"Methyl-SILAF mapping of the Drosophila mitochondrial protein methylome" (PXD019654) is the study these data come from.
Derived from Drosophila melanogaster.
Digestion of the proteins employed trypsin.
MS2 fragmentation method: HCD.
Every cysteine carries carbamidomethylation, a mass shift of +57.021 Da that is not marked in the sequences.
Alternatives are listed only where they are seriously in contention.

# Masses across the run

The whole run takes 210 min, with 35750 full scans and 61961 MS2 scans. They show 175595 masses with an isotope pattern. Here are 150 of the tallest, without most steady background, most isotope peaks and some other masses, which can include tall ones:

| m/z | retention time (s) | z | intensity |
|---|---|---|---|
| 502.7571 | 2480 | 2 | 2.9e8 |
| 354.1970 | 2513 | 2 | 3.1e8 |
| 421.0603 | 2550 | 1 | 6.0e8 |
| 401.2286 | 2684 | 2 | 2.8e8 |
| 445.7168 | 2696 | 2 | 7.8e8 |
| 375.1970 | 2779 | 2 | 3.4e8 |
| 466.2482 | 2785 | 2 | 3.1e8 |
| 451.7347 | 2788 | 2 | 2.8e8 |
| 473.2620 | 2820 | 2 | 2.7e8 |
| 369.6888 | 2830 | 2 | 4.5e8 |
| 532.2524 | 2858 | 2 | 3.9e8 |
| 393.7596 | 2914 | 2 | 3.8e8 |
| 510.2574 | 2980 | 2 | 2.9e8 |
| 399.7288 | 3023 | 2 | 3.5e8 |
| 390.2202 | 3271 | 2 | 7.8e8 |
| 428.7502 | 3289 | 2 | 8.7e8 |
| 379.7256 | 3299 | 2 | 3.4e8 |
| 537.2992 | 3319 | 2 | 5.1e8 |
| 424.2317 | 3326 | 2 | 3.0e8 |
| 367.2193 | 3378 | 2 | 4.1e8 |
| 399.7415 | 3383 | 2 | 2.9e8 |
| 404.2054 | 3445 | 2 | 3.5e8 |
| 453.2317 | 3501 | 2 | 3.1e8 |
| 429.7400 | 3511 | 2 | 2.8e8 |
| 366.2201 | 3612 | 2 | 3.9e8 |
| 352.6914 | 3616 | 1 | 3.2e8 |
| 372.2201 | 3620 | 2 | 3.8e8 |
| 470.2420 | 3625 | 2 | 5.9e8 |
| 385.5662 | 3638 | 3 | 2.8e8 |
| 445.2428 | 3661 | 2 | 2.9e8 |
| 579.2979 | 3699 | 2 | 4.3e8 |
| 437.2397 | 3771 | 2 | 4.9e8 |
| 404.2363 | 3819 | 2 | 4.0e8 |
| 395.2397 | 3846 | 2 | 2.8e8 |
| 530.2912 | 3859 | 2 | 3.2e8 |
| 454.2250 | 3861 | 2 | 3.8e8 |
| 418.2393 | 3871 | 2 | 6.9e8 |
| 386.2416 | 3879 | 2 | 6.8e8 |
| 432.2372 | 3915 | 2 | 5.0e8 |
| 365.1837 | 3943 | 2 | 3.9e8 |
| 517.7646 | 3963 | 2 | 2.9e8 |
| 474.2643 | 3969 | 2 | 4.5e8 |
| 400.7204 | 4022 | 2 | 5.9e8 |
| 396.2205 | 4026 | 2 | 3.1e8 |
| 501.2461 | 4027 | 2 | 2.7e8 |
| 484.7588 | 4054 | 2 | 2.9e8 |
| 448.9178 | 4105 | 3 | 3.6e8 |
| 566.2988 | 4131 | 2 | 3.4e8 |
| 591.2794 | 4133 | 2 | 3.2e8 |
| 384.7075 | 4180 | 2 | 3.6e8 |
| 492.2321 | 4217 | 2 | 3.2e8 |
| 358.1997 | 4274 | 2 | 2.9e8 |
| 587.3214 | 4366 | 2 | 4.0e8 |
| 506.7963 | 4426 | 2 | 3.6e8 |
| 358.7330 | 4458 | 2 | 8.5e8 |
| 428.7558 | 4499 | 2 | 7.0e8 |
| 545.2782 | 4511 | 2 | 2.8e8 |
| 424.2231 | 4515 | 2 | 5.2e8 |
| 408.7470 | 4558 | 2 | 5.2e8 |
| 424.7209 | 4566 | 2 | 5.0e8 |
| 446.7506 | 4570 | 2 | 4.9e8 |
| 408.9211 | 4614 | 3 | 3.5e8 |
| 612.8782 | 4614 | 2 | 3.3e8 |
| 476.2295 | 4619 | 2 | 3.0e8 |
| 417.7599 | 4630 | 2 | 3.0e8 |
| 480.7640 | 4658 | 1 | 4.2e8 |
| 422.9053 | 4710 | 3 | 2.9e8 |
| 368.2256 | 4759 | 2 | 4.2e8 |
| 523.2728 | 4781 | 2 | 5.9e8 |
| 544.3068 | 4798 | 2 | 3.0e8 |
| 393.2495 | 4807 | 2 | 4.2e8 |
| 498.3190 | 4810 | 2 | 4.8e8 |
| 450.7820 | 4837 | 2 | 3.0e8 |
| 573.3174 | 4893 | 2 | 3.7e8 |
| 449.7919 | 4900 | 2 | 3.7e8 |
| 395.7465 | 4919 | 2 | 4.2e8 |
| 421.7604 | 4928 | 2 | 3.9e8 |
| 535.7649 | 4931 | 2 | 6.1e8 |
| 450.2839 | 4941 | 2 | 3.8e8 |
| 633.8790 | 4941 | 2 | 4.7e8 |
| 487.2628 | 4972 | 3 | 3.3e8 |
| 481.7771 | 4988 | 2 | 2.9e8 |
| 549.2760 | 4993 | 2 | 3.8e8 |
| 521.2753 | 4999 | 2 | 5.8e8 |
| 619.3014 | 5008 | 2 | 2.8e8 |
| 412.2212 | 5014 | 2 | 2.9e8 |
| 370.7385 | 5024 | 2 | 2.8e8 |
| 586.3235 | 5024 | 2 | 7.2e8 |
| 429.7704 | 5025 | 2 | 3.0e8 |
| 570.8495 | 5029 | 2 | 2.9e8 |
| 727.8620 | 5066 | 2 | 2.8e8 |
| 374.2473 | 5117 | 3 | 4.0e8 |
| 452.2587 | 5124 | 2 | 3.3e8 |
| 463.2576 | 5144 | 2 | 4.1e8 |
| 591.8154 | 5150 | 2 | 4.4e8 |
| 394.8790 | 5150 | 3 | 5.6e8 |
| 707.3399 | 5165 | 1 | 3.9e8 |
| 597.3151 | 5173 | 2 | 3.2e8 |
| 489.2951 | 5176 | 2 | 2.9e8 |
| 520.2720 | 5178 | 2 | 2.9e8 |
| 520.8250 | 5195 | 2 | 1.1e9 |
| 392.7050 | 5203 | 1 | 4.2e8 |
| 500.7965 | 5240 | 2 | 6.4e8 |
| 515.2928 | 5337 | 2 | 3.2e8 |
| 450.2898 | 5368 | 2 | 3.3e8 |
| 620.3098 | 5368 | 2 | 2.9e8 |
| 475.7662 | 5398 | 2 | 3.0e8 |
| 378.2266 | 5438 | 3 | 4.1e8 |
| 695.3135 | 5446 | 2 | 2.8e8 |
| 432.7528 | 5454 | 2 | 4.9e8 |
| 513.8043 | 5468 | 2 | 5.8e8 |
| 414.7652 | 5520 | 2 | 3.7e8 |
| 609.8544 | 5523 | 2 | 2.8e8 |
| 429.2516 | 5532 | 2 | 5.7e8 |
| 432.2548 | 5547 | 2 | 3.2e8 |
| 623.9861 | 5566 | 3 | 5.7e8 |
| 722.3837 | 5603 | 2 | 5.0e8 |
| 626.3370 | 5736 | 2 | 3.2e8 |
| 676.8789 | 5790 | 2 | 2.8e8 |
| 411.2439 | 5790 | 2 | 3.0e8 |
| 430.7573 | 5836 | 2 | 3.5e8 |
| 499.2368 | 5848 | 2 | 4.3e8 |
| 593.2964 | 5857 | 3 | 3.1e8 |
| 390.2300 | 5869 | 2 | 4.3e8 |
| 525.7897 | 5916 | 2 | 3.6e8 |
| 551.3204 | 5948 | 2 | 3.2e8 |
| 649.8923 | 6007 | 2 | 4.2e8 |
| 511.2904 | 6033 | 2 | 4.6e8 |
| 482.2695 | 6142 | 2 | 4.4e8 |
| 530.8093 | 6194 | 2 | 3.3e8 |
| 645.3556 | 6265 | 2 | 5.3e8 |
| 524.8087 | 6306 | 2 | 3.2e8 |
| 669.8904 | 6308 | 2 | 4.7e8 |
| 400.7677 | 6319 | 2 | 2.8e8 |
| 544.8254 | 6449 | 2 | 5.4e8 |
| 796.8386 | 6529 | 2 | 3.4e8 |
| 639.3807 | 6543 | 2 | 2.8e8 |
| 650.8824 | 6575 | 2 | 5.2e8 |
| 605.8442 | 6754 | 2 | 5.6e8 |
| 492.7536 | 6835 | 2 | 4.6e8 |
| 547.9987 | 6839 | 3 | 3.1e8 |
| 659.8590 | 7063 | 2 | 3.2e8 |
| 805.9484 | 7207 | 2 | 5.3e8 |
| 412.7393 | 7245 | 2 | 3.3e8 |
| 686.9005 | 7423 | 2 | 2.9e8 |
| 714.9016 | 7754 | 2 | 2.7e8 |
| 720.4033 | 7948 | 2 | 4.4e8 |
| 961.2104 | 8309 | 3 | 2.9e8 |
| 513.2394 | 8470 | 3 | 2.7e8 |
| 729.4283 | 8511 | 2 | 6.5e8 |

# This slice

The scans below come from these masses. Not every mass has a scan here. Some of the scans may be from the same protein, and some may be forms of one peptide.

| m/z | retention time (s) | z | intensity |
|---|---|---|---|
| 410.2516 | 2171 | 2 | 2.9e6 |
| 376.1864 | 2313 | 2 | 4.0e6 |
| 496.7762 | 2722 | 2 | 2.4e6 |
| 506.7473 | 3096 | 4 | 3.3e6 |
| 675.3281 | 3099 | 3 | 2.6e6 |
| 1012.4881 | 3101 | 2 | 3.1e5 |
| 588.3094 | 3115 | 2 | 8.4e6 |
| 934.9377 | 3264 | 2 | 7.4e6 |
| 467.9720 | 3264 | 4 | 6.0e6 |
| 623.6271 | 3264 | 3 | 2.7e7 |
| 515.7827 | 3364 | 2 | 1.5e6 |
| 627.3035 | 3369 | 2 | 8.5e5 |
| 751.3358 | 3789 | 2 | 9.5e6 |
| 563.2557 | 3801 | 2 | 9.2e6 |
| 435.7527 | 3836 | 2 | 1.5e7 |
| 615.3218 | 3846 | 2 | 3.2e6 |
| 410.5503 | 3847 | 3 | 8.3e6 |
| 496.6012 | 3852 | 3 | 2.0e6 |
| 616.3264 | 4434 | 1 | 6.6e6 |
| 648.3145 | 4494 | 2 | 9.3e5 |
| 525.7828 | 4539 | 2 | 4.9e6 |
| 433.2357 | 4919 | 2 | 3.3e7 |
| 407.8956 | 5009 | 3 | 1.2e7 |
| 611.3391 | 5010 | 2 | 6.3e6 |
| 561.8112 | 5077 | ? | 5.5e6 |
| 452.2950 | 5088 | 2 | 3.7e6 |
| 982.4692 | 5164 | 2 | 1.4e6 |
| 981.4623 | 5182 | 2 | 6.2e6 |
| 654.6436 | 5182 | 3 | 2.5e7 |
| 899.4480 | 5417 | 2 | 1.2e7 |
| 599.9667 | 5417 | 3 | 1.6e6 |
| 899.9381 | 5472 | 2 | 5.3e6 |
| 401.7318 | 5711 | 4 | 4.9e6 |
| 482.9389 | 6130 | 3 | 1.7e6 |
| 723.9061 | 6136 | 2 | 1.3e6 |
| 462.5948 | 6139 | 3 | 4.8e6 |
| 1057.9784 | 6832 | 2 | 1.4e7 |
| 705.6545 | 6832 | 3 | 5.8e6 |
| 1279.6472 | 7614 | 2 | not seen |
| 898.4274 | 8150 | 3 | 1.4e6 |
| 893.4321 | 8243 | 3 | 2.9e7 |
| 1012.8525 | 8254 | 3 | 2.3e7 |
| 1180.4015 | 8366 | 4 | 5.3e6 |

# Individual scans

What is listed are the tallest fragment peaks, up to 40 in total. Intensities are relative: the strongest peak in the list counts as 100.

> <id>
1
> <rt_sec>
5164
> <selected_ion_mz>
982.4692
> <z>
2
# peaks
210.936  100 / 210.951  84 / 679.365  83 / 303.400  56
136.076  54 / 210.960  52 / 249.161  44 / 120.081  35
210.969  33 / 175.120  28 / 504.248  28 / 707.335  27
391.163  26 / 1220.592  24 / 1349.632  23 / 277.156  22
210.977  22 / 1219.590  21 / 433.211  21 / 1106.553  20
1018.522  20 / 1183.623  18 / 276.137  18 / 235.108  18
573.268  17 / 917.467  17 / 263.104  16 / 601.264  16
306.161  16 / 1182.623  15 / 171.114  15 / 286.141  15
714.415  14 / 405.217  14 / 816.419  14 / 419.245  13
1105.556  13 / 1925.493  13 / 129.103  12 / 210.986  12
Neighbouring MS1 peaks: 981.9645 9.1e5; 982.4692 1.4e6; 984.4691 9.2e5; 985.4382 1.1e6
Proposed peptide: YLSSYENSTTHPYIMR via the M+2 peak
Estimated confidence: probable, 95%
Fragment ions: 679.365: y5, 136.076: imm Y, 249.161: a2, 175.120: y1, 1220.592: y10 13C, 277.156: b2, 1219.590: y10, 433.211: b4-H2O, 1106.553: y9 13C, 1018.522: y8, 917.467: y7, 306.161: y2, 816.419: y6, 419.245: y3, 1105.556: y9

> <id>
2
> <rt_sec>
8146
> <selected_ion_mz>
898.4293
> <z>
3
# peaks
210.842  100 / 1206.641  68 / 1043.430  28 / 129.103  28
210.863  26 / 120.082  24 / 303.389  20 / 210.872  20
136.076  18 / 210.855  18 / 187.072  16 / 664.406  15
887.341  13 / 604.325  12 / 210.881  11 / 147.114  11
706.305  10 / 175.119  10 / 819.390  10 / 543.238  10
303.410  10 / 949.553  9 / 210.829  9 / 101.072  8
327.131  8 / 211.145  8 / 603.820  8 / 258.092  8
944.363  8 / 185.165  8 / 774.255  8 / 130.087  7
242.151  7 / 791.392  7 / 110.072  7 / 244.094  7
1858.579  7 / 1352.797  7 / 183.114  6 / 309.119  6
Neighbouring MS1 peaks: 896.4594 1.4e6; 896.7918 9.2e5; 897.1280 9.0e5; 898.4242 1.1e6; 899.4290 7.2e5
Proposed peptide: EMHDM[+15.9949]NIGVGEGTVPCWVYLLQK via the M+1 peak
Estimated confidence: uncertain, 50%
Alternative assignments: EM[+15.9949]HDMNIGVGEGTVPCWVYLLQK via the M+1 peak, outside chance, 35%
The site of the modification is ambiguous.
Fragment ions (first sequence): 1206.641: y9, 1043.430: b9, 129.103: y1-H2O, 136.076: imm Y, 664.406: y5, 887.341: b7, 604.325: y9++ 13C, 147.114: y1, 706.305: PCWVY internal, 819.390: PCWVYL internal, 543.238: VPCW internal, 949.553: y7, 101.072: imm Q, 603.820: y9++, 944.363: b8, 774.255: b6, 130.087: y1-NH3, 110.072: imm H, 244.094: GEG internal

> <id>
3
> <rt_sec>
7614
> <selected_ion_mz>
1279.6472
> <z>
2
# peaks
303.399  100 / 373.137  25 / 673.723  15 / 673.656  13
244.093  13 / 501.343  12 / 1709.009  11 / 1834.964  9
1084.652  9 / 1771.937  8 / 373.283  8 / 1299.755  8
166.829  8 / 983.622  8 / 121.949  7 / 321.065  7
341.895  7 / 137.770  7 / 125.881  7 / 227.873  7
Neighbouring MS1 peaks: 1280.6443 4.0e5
Proposed peptide: no confident match

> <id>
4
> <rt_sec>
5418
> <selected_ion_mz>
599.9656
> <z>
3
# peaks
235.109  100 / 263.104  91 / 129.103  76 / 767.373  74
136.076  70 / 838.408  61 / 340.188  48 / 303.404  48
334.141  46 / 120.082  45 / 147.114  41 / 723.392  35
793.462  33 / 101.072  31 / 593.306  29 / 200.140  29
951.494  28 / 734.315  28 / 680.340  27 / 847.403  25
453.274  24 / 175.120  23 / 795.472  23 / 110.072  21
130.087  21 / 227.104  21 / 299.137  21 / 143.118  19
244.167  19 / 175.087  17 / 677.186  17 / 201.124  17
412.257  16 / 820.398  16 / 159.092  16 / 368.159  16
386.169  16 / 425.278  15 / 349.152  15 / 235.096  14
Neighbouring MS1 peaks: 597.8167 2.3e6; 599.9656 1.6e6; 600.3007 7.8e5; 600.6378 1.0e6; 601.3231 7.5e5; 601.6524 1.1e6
Proposed peptide: YGQPSNSILASSGNGFAK
Estimated confidence: probable, 90%
Fragment ions: 129.103: y1-H2O, 767.373: y8, 136.076: imm Y, 838.408: y9, 120.082: imm F, 147.114: y1, 101.072: imm Q, 593.306: y6, 200.140: y2-H2O, 951.494: y10, 734.315: b7, 680.340: y7, 847.403: b8, 130.087: y1-NH3, 299.137: PSN internal, 201.124: y2-NH3, 820.398: y9-H2O, 386.169: PSNS internal, 349.152: b3

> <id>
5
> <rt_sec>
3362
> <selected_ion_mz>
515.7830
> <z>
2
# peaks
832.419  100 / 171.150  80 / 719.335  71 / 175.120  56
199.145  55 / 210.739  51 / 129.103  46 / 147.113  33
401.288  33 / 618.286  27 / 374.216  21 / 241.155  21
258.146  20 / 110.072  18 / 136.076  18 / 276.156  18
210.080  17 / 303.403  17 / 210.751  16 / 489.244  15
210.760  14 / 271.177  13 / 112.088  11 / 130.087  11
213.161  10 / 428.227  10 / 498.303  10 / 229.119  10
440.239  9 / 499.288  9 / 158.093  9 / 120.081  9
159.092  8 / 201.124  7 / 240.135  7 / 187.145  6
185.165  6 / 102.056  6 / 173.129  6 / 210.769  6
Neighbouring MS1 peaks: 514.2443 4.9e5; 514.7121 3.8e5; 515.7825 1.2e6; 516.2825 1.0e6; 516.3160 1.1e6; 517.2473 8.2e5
Proposed peptide: VVITEDAQR
Estimated confidence: secure, 99%
Fragment ions: 832.419: y7, 171.150: a2, 719.335: y6, 175.120: y1, 199.145: b2, 618.286: y5, 374.216: y3, 489.244: y4, 112.088: imm R-NH3, 213.161: VI internal, 158.093: y1-NH3, 185.165: VI-CO internal, 102.056: imm E

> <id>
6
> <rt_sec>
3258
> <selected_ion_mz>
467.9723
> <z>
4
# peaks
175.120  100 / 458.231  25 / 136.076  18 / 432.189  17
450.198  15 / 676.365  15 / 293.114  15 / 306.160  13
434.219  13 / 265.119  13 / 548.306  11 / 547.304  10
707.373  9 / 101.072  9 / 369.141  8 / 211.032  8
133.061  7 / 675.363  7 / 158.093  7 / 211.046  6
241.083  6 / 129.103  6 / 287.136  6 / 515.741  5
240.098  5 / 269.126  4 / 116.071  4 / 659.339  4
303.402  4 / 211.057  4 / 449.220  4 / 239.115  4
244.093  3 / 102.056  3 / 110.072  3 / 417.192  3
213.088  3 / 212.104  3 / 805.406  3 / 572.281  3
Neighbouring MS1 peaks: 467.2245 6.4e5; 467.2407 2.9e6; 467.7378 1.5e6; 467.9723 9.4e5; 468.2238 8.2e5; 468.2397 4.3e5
Proposed peptide: THKHPAQDDLTYEAQN via the M+1 peak
Estimated confidence: probable, 85%
Fragment ions: 458.231: b8++, 136.076: imm Y, 101.072: imm Q, 133.061: y1, 515.741: b9++, 449.220: b8-H2O++, 239.115: b2, 244.093: y2-NH3, 102.056: imm E, 110.072: imm H, 572.281: b10++

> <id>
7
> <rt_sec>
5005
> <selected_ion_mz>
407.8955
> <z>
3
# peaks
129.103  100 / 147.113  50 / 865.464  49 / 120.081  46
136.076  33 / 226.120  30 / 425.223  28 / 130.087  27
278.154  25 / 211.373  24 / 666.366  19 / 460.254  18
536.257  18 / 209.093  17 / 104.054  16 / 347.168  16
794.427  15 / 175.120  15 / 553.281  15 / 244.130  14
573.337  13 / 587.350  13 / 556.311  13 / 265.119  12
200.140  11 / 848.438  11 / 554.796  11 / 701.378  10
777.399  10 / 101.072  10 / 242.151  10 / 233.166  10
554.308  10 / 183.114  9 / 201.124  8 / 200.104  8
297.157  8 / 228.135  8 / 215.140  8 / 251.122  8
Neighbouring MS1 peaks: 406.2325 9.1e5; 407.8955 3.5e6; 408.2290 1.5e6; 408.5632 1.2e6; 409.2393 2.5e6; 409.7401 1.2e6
Proposed peptide: LDKAQLQFMK
Estimated confidence: secure, 99%
Fragment ions: 129.103: y1-H2O, 147.113: y1, 865.464: y7, 120.081: imm F, 425.223: y3, 130.087: y1-NH3, 278.154: y2, 666.366: y5, 536.257: y4-NH3, 104.054: imm M, 794.427: y6, 553.281: y4, 244.130: DK internal, 556.311: b5, 200.140: KA internal, 848.438: y7-NH3, 554.796: y9++, 777.399: y6-NH3, 101.072: imm Q, 242.151: QL internal, 201.124: a2, 200.104: AQ internal

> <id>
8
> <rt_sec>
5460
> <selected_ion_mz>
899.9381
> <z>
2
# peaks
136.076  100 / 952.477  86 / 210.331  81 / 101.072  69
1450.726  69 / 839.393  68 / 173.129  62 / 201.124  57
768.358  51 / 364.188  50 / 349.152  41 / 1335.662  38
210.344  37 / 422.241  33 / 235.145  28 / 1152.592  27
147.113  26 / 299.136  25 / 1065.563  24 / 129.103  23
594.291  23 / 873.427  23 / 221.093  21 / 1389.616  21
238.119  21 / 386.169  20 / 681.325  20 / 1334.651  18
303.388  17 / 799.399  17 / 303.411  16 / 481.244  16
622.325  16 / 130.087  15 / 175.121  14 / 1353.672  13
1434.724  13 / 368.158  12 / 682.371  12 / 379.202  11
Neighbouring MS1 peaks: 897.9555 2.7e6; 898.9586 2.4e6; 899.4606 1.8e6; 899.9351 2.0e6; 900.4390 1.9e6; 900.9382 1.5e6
Relative to scan 4, the neutral mass is about 0.99 Da heavier. Shared peaks include that scan's b3 and y1. Shifted by that mass: scan 4's y6 to 594.291, y7 to 681.325, y8 to 768.358, y9 to 839.393, y10 to 952.477.
Proposed peptide: YGQPSNSILASSGN[+0.9840]GFAK
Estimated confidence: probable, 95%
Fragment ions: 136.076: imm Y, 952.477: y10, 101.072: imm Q, 1450.726: y15, 839.393: y9, 201.124: y2-NH3, 768.358: y8, 349.152: b3, 1335.662: y14-H2O, 422.241: y4, 1152.592: y12, 147.113: y1, 299.136: PSN internal, 1065.563: y11, 129.103: y1-H2O, 594.291: y6, 221.093: b2, 386.169: PSNS internal, 681.325: y7, 130.087: y1-NH3, 1353.672: y14

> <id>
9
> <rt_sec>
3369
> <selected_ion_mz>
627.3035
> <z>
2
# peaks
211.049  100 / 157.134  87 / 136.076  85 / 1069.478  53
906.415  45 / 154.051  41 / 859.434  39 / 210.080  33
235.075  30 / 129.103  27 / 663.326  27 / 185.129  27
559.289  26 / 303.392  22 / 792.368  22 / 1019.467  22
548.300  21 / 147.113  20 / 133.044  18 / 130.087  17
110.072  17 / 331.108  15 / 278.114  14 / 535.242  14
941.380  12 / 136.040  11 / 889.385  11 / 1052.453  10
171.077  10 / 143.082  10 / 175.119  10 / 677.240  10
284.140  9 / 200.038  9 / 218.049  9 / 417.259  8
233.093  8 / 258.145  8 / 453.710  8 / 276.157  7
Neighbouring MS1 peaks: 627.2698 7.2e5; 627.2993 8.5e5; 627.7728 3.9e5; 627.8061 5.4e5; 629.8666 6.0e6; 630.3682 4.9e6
Proposed peptide: AIYNEDMNRK
Estimated confidence: secure, 99%
Fragment ions: 157.134: a2, 136.076: imm Y, 1069.478: y8, 906.415: y7, 129.103: y1-H2O, 663.326: y5, 185.129: b2, 792.368: y6, 548.300: y4, 147.113: y1, 130.087: y1-NH3, 278.114: YN internal, 535.242: y8++, 889.385: y7-NH3, 1052.453: y8-NH3, 417.259: y3, 453.710: y7++

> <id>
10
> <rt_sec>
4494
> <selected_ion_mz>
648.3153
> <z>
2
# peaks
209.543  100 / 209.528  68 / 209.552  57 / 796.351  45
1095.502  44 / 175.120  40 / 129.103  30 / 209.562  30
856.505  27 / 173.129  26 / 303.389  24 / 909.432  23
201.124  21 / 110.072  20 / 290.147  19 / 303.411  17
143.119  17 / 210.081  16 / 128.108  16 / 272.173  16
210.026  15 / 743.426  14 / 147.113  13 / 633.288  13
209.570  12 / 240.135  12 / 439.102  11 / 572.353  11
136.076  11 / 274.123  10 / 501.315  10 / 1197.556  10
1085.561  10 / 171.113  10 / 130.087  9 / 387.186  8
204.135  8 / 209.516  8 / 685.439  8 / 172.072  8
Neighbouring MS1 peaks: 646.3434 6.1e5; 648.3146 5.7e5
Proposed peptide: VTGEIYEVDDR
Estimated confidence: secure, 99%
Fragment ions: 796.351: y6, 1095.502: y9, 175.120: y1, 173.129: a2, 909.432: y7, 201.124: b2, 290.147: y2, 633.288: y5, 240.135: b3-H2O, 136.076: imm Y, 387.186: b4

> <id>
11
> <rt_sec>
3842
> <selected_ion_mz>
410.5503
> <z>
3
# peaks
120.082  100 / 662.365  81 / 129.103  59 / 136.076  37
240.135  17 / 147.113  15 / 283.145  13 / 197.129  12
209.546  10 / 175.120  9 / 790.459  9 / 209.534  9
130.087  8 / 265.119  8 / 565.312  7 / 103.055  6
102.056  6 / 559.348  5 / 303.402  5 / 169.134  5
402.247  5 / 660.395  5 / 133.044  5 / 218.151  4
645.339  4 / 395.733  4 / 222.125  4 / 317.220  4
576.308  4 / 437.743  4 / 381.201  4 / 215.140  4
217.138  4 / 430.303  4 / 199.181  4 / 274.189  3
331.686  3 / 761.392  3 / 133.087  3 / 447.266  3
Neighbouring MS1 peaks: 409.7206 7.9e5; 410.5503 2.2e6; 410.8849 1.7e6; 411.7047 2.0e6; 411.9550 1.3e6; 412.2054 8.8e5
Proposed peptide: FYEKPYQVR
Estimated confidence: secure, 99%
Fragment ions: 120.082: imm F, 662.365: y5, 136.076: imm Y, 283.145: a2, 175.120: y1, 790.459: y6, 565.312: y4, 102.056: imm E, 402.247: y3, 645.339: y5-NH3, 395.733: y6++, 274.189: y2, 331.686: y5++

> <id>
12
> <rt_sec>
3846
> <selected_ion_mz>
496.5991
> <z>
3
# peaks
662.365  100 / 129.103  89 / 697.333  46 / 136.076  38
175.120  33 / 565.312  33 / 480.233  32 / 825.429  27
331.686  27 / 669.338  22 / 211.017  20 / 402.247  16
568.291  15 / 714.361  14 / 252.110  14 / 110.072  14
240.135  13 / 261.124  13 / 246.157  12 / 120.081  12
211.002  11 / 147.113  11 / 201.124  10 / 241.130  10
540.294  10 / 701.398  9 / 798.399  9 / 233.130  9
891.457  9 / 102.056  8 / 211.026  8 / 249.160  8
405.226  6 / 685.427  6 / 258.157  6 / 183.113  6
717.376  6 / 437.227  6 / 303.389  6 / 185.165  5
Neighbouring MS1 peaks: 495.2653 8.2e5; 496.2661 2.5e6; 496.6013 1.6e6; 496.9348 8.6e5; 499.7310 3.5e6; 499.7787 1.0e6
Proposed peptide: TRFYEKPYQVR via the M+1 peak
Estimated confidence: secure, 99%
Fragment ions: 662.365: y5, 697.333: b5, 136.076: imm Y, 175.120: y1, 565.312: y4, 825.429: b6, 331.686: y5++, 669.338: a5, 402.247: y3, 568.291: b4, 261.124: PY internal, 120.081: imm F, 241.130: b2-NH3, 540.294: a4, 233.130: PY-CO internal, 102.056: imm E, 405.226: b3, 258.157: b2

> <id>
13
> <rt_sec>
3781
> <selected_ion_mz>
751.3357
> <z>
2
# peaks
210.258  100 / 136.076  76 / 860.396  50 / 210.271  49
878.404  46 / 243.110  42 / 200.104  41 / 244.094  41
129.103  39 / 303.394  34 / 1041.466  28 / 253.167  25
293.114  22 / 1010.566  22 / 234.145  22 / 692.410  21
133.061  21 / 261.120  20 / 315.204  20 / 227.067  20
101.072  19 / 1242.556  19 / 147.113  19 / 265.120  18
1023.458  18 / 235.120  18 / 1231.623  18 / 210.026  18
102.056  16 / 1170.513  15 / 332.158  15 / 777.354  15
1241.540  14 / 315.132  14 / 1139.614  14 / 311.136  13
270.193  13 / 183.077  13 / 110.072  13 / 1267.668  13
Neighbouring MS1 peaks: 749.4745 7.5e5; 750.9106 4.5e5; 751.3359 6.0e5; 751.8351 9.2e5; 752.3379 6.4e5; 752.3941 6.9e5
Proposed peptide: HPAQDDLTYEAQN
Estimated confidence: secure, 99%
Fragment ions: 136.076: imm Y, 860.396: b8-H2O, 878.404: b8, 243.110: y2-H2O, 244.094: y2-NH3, 1041.466: b9, 133.061: y1, 261.120: y2, 101.072: imm Q, 1023.458: b9-H2O, 235.120: b2, 102.056: imm E, 1170.513: b10, 332.158: y3, 777.354: b7, 1241.540: b11, 315.132: y3-NH3, 110.072: imm H

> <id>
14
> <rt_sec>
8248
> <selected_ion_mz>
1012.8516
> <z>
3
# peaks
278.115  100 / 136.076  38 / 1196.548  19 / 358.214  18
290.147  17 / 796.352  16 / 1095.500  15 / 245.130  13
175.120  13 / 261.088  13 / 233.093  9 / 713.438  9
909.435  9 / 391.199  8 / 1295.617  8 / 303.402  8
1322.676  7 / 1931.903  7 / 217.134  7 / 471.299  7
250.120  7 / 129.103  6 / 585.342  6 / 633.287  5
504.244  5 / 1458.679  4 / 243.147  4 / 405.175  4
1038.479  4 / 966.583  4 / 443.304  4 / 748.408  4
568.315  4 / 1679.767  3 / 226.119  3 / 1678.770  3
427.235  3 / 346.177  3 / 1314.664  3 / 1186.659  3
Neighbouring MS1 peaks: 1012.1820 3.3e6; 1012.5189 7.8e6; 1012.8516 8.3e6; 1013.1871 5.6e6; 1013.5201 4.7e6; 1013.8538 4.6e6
Proposed peptide: YNIPFLLNKPGVGYYVTGEIYEVDDR via the M+2 peak
Estimated confidence: secure, 99%
Fragment ions: 278.115: b2, 136.076: imm Y, 1196.548: y10, 358.214: IPF internal, 290.147: y2, 796.352: y6, 1095.500: y9, 245.130: PF internal, 175.120: y1, 261.088: b2-NH3, 713.438: PFLLNK internal, 909.435: y7, 391.199: b3, 1295.617: y11, 1322.676: y23++, 1931.903: y17, 217.134: PF-CO internal, 471.299: IPFL internal, 250.120: a2, 585.342: PFLLN internal, 633.287: y5, 504.244: y4, 1458.679: y12, 243.147: NK internal, 405.175: y3, 1038.479: y8, 748.408: b6, 1679.767: y14 13C, 1678.770: y14

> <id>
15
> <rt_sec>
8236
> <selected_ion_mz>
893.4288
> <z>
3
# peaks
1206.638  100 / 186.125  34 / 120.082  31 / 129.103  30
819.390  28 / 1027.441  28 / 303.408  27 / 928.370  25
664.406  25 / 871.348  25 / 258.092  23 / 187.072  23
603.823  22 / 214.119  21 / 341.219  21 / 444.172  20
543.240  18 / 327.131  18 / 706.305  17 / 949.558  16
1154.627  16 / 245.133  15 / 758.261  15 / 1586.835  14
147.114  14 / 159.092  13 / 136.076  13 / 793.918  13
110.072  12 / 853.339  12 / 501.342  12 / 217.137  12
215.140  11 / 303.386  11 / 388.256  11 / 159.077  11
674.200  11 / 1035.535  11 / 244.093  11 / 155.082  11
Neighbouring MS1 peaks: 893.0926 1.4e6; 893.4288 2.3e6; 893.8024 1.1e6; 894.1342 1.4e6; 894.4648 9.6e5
Proposed peptide: EMHDMNIGVGEGTVPCWVYLLQK via the M+2 peak
Estimated confidence: probable, 90%
Fragment ions: 1206.638: y9, 129.103: y1-H2O, 819.390: PCWVYL internal, 1027.441: b9, 928.370: b8, 664.406: y5, 871.348: b7, 258.092: PC internal, 187.072: GE internal, 603.823: y9++, 214.119: GVG internal, 444.172: PCW internal, 543.240: VPCW internal, 706.305: PCWVY internal, 949.558: y7, 758.261: b6, 147.114: y1, 159.092: imm W, 136.076: imm Y, 110.072: imm H, 853.339: b7-H2O, 501.342: y4, 388.256: y3, 159.077: GT internal, 244.093: GEG internal

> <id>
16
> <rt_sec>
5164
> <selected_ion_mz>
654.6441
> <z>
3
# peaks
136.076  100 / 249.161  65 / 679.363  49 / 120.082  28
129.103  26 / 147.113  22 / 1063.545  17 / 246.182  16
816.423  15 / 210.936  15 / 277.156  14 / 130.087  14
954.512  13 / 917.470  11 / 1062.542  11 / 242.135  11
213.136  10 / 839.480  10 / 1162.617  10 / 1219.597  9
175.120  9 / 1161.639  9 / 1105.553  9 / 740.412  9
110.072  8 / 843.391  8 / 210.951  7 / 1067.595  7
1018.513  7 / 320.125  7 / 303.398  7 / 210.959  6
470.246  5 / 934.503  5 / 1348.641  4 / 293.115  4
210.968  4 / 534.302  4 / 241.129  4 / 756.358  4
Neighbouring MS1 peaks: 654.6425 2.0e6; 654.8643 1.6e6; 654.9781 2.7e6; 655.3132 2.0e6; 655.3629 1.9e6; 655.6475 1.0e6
Proposed peptide: YLSSYENSTTHPYIMR
Estimated confidence: secure, 99%
Fragment ions: 136.076: imm Y, 249.161: a2, 679.363: y5, 816.423: y6, 277.156: b2, 917.470: y7, 1219.597: y10, 175.120: y1, 1105.553: y9, 110.072: imm H, 843.391: y14++, 1018.513: y8, 1348.641: y11, 293.115: YE internal, 756.358: y12++

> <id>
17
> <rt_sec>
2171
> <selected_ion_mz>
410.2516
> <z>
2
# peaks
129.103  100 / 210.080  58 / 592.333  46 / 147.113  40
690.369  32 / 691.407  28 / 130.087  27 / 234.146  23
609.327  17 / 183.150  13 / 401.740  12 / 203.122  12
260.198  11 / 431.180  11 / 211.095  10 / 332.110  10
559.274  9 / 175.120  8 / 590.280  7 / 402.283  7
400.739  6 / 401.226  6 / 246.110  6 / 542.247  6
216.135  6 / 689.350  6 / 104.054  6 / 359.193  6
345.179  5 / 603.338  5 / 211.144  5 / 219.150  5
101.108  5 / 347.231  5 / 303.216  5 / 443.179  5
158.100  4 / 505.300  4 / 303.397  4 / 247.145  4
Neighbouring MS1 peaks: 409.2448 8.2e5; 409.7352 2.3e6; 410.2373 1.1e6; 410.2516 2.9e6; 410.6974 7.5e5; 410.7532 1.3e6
Proposed peptide: KVSSALSK
Estimated confidence: secure, 99%
Fragment ions: 129.103: y1-H2O, 592.333: y6, 147.113: y1, 691.407: y7, 130.087: y1-NH3, 234.146: y2, 401.740: p-NH3++, 246.110: SSA internal, 216.135: y2-H2O, 359.193: SSAL internal, 345.179: VSSA internal, 211.144: b2-NH3, 101.108: a1, 347.231: y3, 505.300: y5

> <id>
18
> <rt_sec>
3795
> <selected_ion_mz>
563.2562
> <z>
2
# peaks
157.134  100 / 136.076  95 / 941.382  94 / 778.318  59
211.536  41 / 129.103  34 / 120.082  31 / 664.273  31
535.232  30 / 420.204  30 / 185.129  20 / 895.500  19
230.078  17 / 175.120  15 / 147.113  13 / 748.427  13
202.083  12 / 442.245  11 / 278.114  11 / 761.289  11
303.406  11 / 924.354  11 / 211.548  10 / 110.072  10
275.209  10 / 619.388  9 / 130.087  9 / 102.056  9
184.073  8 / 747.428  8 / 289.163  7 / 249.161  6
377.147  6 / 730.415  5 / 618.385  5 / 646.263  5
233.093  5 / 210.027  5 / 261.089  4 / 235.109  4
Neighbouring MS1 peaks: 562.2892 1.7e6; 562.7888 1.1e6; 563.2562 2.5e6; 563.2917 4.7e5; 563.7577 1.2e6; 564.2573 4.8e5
Compared with scan 9, the neutral mass is about 128.09 Da lighter. Shared peaks include scan 9's b2. Shifted by that mass: that scan's y3 to 289.163 (y2 here), y4 to 420.204 (y3 here), y5 to 535.232 (y4 here), y6 to 664.273 (y5 here), y7 to 778.318 (y6 here).
Proposed peptide: AIYNEDMNR
Estimated confidence: secure, 99%
Fragment ions: 157.134: a2, 136.076: imm Y, 941.382: y7, 778.318: y6, 664.273: y5, 535.232: y4, 420.204: y3, 185.129: b2, 175.120: y1, 278.114: YN internal, 761.289: y6-NH3, 924.354: y7-NH3, 102.056: imm E, 289.163: y2, 646.263: y5-H2O

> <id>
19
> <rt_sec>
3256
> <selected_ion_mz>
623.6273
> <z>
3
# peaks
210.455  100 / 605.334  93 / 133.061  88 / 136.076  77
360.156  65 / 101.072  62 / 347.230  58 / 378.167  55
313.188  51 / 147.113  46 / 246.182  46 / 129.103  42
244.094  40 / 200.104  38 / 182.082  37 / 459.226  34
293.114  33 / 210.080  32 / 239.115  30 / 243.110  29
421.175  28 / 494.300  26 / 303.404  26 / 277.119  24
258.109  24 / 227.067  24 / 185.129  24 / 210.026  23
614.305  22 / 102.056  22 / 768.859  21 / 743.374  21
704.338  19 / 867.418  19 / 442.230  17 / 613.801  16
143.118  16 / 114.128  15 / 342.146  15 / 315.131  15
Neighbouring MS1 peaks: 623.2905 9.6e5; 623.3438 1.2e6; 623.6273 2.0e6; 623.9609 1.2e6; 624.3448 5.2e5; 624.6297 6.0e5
Proposed peptide: THKHPAQDDLTYEAQN via the M+1 peak
Estimated confidence: probable, 85%
Fragment ions: 133.061: y1, 136.076: imm Y, 101.072: imm Q, 244.094: y2-NH3, 239.115: b2, 243.110: y2-H2O, 614.305: b11-H2O++ 13C, 102.056: imm E, 768.859: b13++, 704.338: b12++, 613.801: b11-H2O++, 315.131: y3-NH3

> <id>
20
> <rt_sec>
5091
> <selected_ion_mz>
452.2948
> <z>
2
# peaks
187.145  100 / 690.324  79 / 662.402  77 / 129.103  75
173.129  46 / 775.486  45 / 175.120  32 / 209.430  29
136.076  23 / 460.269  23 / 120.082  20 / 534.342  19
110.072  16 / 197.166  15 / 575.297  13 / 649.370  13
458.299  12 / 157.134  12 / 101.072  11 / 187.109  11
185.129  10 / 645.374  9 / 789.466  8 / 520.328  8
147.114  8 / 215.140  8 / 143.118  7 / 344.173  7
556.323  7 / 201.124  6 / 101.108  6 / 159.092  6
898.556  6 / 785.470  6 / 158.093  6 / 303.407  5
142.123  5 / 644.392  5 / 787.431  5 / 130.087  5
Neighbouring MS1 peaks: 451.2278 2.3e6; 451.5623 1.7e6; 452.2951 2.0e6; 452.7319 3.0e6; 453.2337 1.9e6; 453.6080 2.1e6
Proposed peptide: KIQFVLR
Estimated confidence: secure, 99%
Fragment ions: 662.402: y5, 775.486: y6, 175.120: y1, 120.082: imm F, 534.342: y4, 101.072: imm Q, 645.374: y5-NH3, 101.108: a1, 158.093: y1-NH3

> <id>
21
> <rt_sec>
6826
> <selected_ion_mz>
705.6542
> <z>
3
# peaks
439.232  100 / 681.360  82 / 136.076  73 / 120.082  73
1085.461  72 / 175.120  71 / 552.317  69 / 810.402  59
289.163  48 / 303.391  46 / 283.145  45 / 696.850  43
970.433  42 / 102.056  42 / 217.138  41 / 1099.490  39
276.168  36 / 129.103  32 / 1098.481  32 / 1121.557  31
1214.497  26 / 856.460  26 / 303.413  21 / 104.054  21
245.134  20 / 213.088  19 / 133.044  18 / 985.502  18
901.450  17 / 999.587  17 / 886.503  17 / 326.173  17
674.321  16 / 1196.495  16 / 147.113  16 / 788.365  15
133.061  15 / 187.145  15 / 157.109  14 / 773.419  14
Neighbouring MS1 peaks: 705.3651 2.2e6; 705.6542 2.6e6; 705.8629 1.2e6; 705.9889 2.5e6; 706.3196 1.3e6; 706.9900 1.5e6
Proposed peptide: MLNSLDNLEDCEEIYTR
Estimated confidence: secure, 99%
Fragment ions: 439.232: y3, 681.360: y5, 136.076: imm Y, 1085.461: y8, 175.120: y1, 552.317: y4, 810.402: y6, 970.433: y7, 102.056: imm E, 217.138: a2, 276.168: y2, 1214.497: y9, 104.054: imm M, 245.134: b2, 133.044: imm C(cam), 901.450: b8, 674.321: b6, 1196.495: y9-H2O, 788.365: b7, 157.109: y1-H2O

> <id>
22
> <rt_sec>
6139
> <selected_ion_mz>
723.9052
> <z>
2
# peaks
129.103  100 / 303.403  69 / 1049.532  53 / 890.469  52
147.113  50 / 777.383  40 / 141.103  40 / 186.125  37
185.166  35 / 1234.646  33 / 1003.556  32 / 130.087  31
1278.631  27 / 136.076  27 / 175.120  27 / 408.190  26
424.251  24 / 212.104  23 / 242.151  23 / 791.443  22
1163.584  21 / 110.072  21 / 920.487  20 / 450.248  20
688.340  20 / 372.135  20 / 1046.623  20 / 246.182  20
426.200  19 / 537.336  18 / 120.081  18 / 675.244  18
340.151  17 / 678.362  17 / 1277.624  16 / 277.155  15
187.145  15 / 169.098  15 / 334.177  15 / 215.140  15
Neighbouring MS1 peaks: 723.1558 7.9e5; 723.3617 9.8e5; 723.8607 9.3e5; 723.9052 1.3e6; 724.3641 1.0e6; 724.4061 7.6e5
Proposed peptide: VLGKEELLDQFR
Estimated confidence: secure, 99%
Fragment ions: 1049.532: y8, 185.166: a2, 1234.646: y10, 175.120: y1, 791.443: y6, 920.487: y7, 450.248: y3, 120.081: imm F, 678.362: y5

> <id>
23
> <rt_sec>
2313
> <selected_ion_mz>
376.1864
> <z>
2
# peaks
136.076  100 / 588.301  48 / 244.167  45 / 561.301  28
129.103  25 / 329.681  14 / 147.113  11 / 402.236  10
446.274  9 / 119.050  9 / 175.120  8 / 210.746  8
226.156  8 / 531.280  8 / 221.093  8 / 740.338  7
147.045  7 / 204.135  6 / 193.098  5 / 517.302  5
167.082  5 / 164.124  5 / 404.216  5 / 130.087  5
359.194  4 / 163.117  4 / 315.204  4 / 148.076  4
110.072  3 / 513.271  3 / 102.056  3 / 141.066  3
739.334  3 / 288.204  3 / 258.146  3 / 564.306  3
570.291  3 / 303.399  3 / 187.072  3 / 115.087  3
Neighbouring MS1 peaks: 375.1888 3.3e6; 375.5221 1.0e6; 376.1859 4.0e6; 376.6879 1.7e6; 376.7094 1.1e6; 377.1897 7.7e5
Proposed peptide: YGESAPK
Estimated confidence: secure, 99%
Fragment ions: 136.076: imm Y, 588.301: y6, 244.167: y2, 129.103: y1-H2O, 147.113: y1, 402.236: y4, 226.156: y2-H2O, 531.280: y5, 221.093: b2, 193.098: a2, 130.087: y1-NH3, 315.204: y3, 513.271: y5-H2O, 102.056: imm E, 570.291: y6-H2O, 187.072: GE internal

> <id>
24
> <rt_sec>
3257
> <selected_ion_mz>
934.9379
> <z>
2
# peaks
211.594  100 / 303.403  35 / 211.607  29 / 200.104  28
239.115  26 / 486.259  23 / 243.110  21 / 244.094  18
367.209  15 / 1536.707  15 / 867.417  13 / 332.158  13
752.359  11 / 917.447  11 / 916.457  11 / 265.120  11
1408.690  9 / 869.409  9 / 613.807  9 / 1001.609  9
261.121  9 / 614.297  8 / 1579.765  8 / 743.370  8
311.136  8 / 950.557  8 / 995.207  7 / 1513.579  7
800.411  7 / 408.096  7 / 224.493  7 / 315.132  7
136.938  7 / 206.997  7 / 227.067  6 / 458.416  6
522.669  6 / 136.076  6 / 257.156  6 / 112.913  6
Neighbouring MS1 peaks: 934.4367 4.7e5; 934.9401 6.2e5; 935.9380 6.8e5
Proposed peptide: THKHPAQDDLTYEAQN via the M+1 peak
Estimated confidence: probable, 90%
Fragment ions: 239.115: b2, 486.259: b4-H2O, 243.110: y2-H2O, 244.094: y2-NH3, 367.209: b3, 1536.707: b13, 332.158: y3, 613.807: b11-H2O++, 261.121: y2, 614.297: b11-NH3++, 800.411: b7, 315.132: y3-NH3, 136.076: imm Y

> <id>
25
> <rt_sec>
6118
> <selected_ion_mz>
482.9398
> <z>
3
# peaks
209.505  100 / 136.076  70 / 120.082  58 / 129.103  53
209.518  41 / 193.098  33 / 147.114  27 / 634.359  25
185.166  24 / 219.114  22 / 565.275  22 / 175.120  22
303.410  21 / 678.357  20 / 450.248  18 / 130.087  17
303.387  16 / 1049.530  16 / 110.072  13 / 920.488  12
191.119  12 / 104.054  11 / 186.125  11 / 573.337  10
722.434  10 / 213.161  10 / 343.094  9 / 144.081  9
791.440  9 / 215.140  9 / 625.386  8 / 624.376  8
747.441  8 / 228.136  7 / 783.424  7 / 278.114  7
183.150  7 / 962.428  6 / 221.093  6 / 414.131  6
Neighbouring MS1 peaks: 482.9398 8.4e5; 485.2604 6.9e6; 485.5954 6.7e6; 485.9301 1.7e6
The same neutral mass as scan 22, in a different charge state and at about the same time. Recurring here: scan 22's y1, y3, y5, y6, y7 and y8.
Proposed peptide: VLGKEELLDQFR
Estimated confidence: secure, 99%
Fragment ions: 120.082: imm F, 185.166: a2, 565.275: y4, 175.120: y1, 678.357: y5, 450.248: y3, 1049.530: y8, 920.488: y7, 213.161: b2, 791.440: y6

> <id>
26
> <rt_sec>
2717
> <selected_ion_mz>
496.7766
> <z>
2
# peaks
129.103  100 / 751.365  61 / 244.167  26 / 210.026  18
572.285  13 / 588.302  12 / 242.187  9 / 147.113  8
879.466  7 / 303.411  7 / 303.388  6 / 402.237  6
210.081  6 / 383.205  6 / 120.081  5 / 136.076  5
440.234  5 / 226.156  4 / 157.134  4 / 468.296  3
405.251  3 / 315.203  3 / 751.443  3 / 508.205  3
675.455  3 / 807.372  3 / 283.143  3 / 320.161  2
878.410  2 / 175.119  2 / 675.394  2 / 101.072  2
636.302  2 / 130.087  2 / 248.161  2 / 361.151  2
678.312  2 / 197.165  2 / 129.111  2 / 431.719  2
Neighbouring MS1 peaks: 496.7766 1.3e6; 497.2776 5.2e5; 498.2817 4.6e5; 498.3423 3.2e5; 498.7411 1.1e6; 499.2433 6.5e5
Relative to scan 23, the neutral mass is about 241.18 Da heavier. The peaks in common include that scan's y1, y2, y3, y4 and y6.
Proposed peptide: IKYGESAPK
Estimated confidence: secure, 99%
Fragment ions: 129.103: y1-H2O, 751.365: y7, 244.167: y2, 588.302: y6, 242.187: b2, 147.113: y1, 879.466: y8, 402.237: y4, 136.076: imm Y, 440.234: y8++, 226.156: y2-H2O, 405.251: b3, 315.203: y3, 130.087: y1-NH3, 431.719: y8-NH3++

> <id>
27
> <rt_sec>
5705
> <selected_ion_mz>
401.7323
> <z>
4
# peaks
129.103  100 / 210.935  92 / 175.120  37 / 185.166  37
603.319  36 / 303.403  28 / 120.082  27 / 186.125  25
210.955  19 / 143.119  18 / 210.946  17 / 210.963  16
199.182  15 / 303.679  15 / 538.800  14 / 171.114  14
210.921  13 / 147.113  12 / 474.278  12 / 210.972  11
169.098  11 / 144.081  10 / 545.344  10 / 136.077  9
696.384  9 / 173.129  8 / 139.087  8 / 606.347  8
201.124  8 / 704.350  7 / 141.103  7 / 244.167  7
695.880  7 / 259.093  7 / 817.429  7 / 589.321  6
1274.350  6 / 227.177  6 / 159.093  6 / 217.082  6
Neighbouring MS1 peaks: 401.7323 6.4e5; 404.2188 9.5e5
Proposed peptide: VLGKEELLDQFRR via the M+1 peak
Estimated confidence: secure, 99%
Fragment ions: 175.120: y1, 185.166: a2, 603.319: y9++, 120.082: imm F, 303.679: y4++, 538.800: y8++, 474.278: y7++, 696.384: y11++ 13C, 606.347: y4, 704.350: y5-NH3, 695.880: y11++, 817.429: y6-NH3, 589.321: y4-NH3

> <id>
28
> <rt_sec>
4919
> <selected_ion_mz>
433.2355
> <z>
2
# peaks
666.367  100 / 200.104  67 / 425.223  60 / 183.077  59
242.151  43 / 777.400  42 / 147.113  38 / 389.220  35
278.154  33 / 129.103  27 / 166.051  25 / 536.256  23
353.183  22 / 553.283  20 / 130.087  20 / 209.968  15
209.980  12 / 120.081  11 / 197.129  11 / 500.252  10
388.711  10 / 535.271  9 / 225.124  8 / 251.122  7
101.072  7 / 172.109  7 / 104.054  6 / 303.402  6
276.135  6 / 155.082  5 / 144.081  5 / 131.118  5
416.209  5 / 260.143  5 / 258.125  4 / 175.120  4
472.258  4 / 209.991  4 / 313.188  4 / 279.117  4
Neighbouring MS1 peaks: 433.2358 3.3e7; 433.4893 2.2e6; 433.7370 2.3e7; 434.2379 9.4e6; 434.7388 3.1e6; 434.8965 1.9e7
Compared with scan 7, this peptide measures about 356.21 Da lighter. Recurring here: scan 7's y1, y2, y3, y4 and y5. Shifted by that mass: that scan's b5 to 200.104 (b2 here).
Proposed peptide: AQLQFMK
Estimated confidence: secure, 99%
Fragment ions: 666.367: y5, 200.104: b2, 425.223: y3, 183.077: b2-NH3, 242.151: QL internal, 777.400: y6-NH3, 147.113: y1, 389.220: LQF internal, 278.154: y2, 129.103: y1-H2O, 536.256: y4-NH3, 553.283: y4, 130.087: y1-NH3, 120.081: imm F, 535.271: y4-H2O, 251.122: FM-CO internal, 101.072: imm Q, 172.109: a2, 104.054: imm M, 276.135: QF internal, 260.143: y2-H2O, 313.188: b3, 279.117: FM internal

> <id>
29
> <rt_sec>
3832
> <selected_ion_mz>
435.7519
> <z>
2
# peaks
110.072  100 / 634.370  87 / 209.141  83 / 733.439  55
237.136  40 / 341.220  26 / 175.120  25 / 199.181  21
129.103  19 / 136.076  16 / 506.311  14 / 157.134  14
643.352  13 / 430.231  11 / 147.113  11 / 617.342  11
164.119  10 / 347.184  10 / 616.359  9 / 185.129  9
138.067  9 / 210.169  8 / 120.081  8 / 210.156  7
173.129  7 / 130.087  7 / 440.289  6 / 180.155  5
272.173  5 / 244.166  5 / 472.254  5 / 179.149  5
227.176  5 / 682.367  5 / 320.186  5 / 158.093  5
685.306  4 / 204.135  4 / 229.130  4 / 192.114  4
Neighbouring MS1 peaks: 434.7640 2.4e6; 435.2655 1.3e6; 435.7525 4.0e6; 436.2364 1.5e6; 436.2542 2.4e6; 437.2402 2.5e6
Proposed peptide: HVQFLAR
Estimated confidence: secure, 99%
Fragment ions: 110.072: imm H, 634.370: y5, 209.141: a2, 733.439: y6, 237.136: b2, 175.120: y1, 506.311: y4, 157.134: LA-CO internal, 617.342: y5-NH3, 347.184: b3-H2O, 185.129: LA internal, 120.081: imm F, 158.093: y1-NH3, 229.130: y2-NH3

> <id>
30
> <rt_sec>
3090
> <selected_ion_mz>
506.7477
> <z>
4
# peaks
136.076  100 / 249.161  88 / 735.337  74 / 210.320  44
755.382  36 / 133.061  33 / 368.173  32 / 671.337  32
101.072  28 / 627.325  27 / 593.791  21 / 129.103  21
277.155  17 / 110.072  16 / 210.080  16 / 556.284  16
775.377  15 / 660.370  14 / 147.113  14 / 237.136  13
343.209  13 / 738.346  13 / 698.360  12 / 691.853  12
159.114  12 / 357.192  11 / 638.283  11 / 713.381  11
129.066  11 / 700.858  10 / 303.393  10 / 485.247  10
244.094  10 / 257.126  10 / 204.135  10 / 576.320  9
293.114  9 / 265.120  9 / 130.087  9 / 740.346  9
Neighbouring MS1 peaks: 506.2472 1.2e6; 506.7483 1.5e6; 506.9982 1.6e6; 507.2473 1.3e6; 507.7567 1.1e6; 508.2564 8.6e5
Proposed peptide: RTHKHPAQDDLTYEAQN
Estimated confidence: probable, 90%
Fragment ions: 136.076: imm Y, 133.061: y1, 101.072: imm Q, 593.791: b10++, 110.072: imm H, 660.370: b5, 691.853: b12-H2O++, 700.858: b12++, 244.094: y2-NH3

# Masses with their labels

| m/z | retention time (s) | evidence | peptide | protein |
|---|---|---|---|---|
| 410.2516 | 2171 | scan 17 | KVSSALSK | Tina-1 |
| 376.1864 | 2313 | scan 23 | YGESAPK | Ccdc56 |
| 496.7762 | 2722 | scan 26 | IKYGESAPK | Ccdc56 |
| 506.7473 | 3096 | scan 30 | RTHKHPAQDDLTYEAQN | Tina-1 |
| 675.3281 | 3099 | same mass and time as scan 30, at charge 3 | RTHKHPAQDDLTYEAQN | Tina-1 |
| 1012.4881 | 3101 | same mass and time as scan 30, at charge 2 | RTHKHPAQDDLTYEAQN | Tina-1 |
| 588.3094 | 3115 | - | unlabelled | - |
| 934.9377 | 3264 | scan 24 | THKHPAQDDLTYEAQN via the M+1 peak | Tina-1 |
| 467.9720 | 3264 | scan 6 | THKHPAQDDLTYEAQN via the M+1 peak | Tina-1 |
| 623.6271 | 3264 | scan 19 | THKHPAQDDLTYEAQN via the M+1 peak | Tina-1 |
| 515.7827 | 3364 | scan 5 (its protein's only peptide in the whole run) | VVITEDAQR | Rab35 (rests on one peptide) |
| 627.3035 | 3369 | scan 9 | AIYNEDMNRK | mRpS21 |
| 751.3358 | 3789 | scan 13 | HPAQDDLTYEAQN | Tina-1 |
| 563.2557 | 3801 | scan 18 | AIYNEDMNR | mRpS21 |
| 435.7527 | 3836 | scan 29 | HVQFLAR | mRpS21 |
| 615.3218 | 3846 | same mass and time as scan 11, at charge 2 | FYEKPYQVR | mRpS21 |
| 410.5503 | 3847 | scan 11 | FYEKPYQVR | mRpS21 |
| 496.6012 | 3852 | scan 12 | TRFYEKPYQVR via the M+1 peak | mRpS21 |
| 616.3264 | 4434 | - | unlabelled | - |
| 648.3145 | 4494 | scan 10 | VTGEIYEVDDR | Tina-1 |
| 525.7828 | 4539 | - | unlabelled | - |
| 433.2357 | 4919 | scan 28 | AQLQFMK | Ccdc56 |
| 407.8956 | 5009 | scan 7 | LDKAQLQFMK | Ccdc56 |
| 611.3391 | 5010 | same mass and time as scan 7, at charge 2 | LDKAQLQFMK | Ccdc56 |
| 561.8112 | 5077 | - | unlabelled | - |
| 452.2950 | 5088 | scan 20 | KIQFVLR | mRpS21 |
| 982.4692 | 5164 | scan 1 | YLSSYENSTTHPYIMR via the M+2 peak | Tina-1 |
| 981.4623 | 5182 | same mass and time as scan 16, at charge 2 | YLSSYENSTTHPYIMR | Tina-1 |
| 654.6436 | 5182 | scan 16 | YLSSYENSTTHPYIMR | Tina-1 |
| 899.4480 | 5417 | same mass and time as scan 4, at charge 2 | YGQPSNSILASSGNGFAK | Tina-1 |
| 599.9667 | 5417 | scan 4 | YGQPSNSILASSGNGFAK | Tina-1 |
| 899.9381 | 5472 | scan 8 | YGQPSNSILASSGN[+0.9840]GFAK | Tina-1 |
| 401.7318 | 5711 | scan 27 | VLGKEELLDQFRR via the M+1 peak | mRpS21 |
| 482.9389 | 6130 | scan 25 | VLGKEELLDQFR | mRpS21 |
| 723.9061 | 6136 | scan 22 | VLGKEELLDQFR | mRpS21 |
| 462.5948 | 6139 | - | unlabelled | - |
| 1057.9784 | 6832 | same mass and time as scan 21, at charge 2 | MLNSLDNLEDCEEIYTR | Tina-1 |
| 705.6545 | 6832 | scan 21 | MLNSLDNLEDCEEIYTR | Tina-1 |
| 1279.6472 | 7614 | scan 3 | unlabelled | - |
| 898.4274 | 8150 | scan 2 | EMHDM[+15.9949]NIGVGEGTVPCWVYLLQK via the M+1 peak (site uncertain) | Tina-1 |
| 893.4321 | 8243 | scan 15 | EMHDMNIGVGEGTVPCWVYLLQK via the M+2 peak | Tina-1 |
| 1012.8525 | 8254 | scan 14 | YNIPFLLNKPGVGYYVTGEIYEVDDR via the M+2 peak | Tina-1 |
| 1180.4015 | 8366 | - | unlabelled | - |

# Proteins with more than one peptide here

- Scans 1, 2, 4, 6, 8, 10, 13, 14, 15, 16, 17, 19, 21, 24 and 30: 10 peptides of Troponin C-akin-1 protein (Tina-1, Q9W0Y1). These scans cover residues 6-13, 22-39, 58-123, 133-148 and 151-167 of its 167 residues.
- Scans 7, 23, 26 and 28: 4 peptides of Cytochrome c oxidase assembly factor 3, mitochondrial (Ccdc56, P0DKM0). These scans cover residues 10-28 of its 87 residues.
- Scans 9, 11, 12, 18, 20, 22, 25, 27 and 29: 8 peptides of Mitochondrial ribosomal protein S21, isoform A (mRpS21, Q8I0J3). These scans cover residues 3-9, 28-51 and 61-76 of its 87 residues.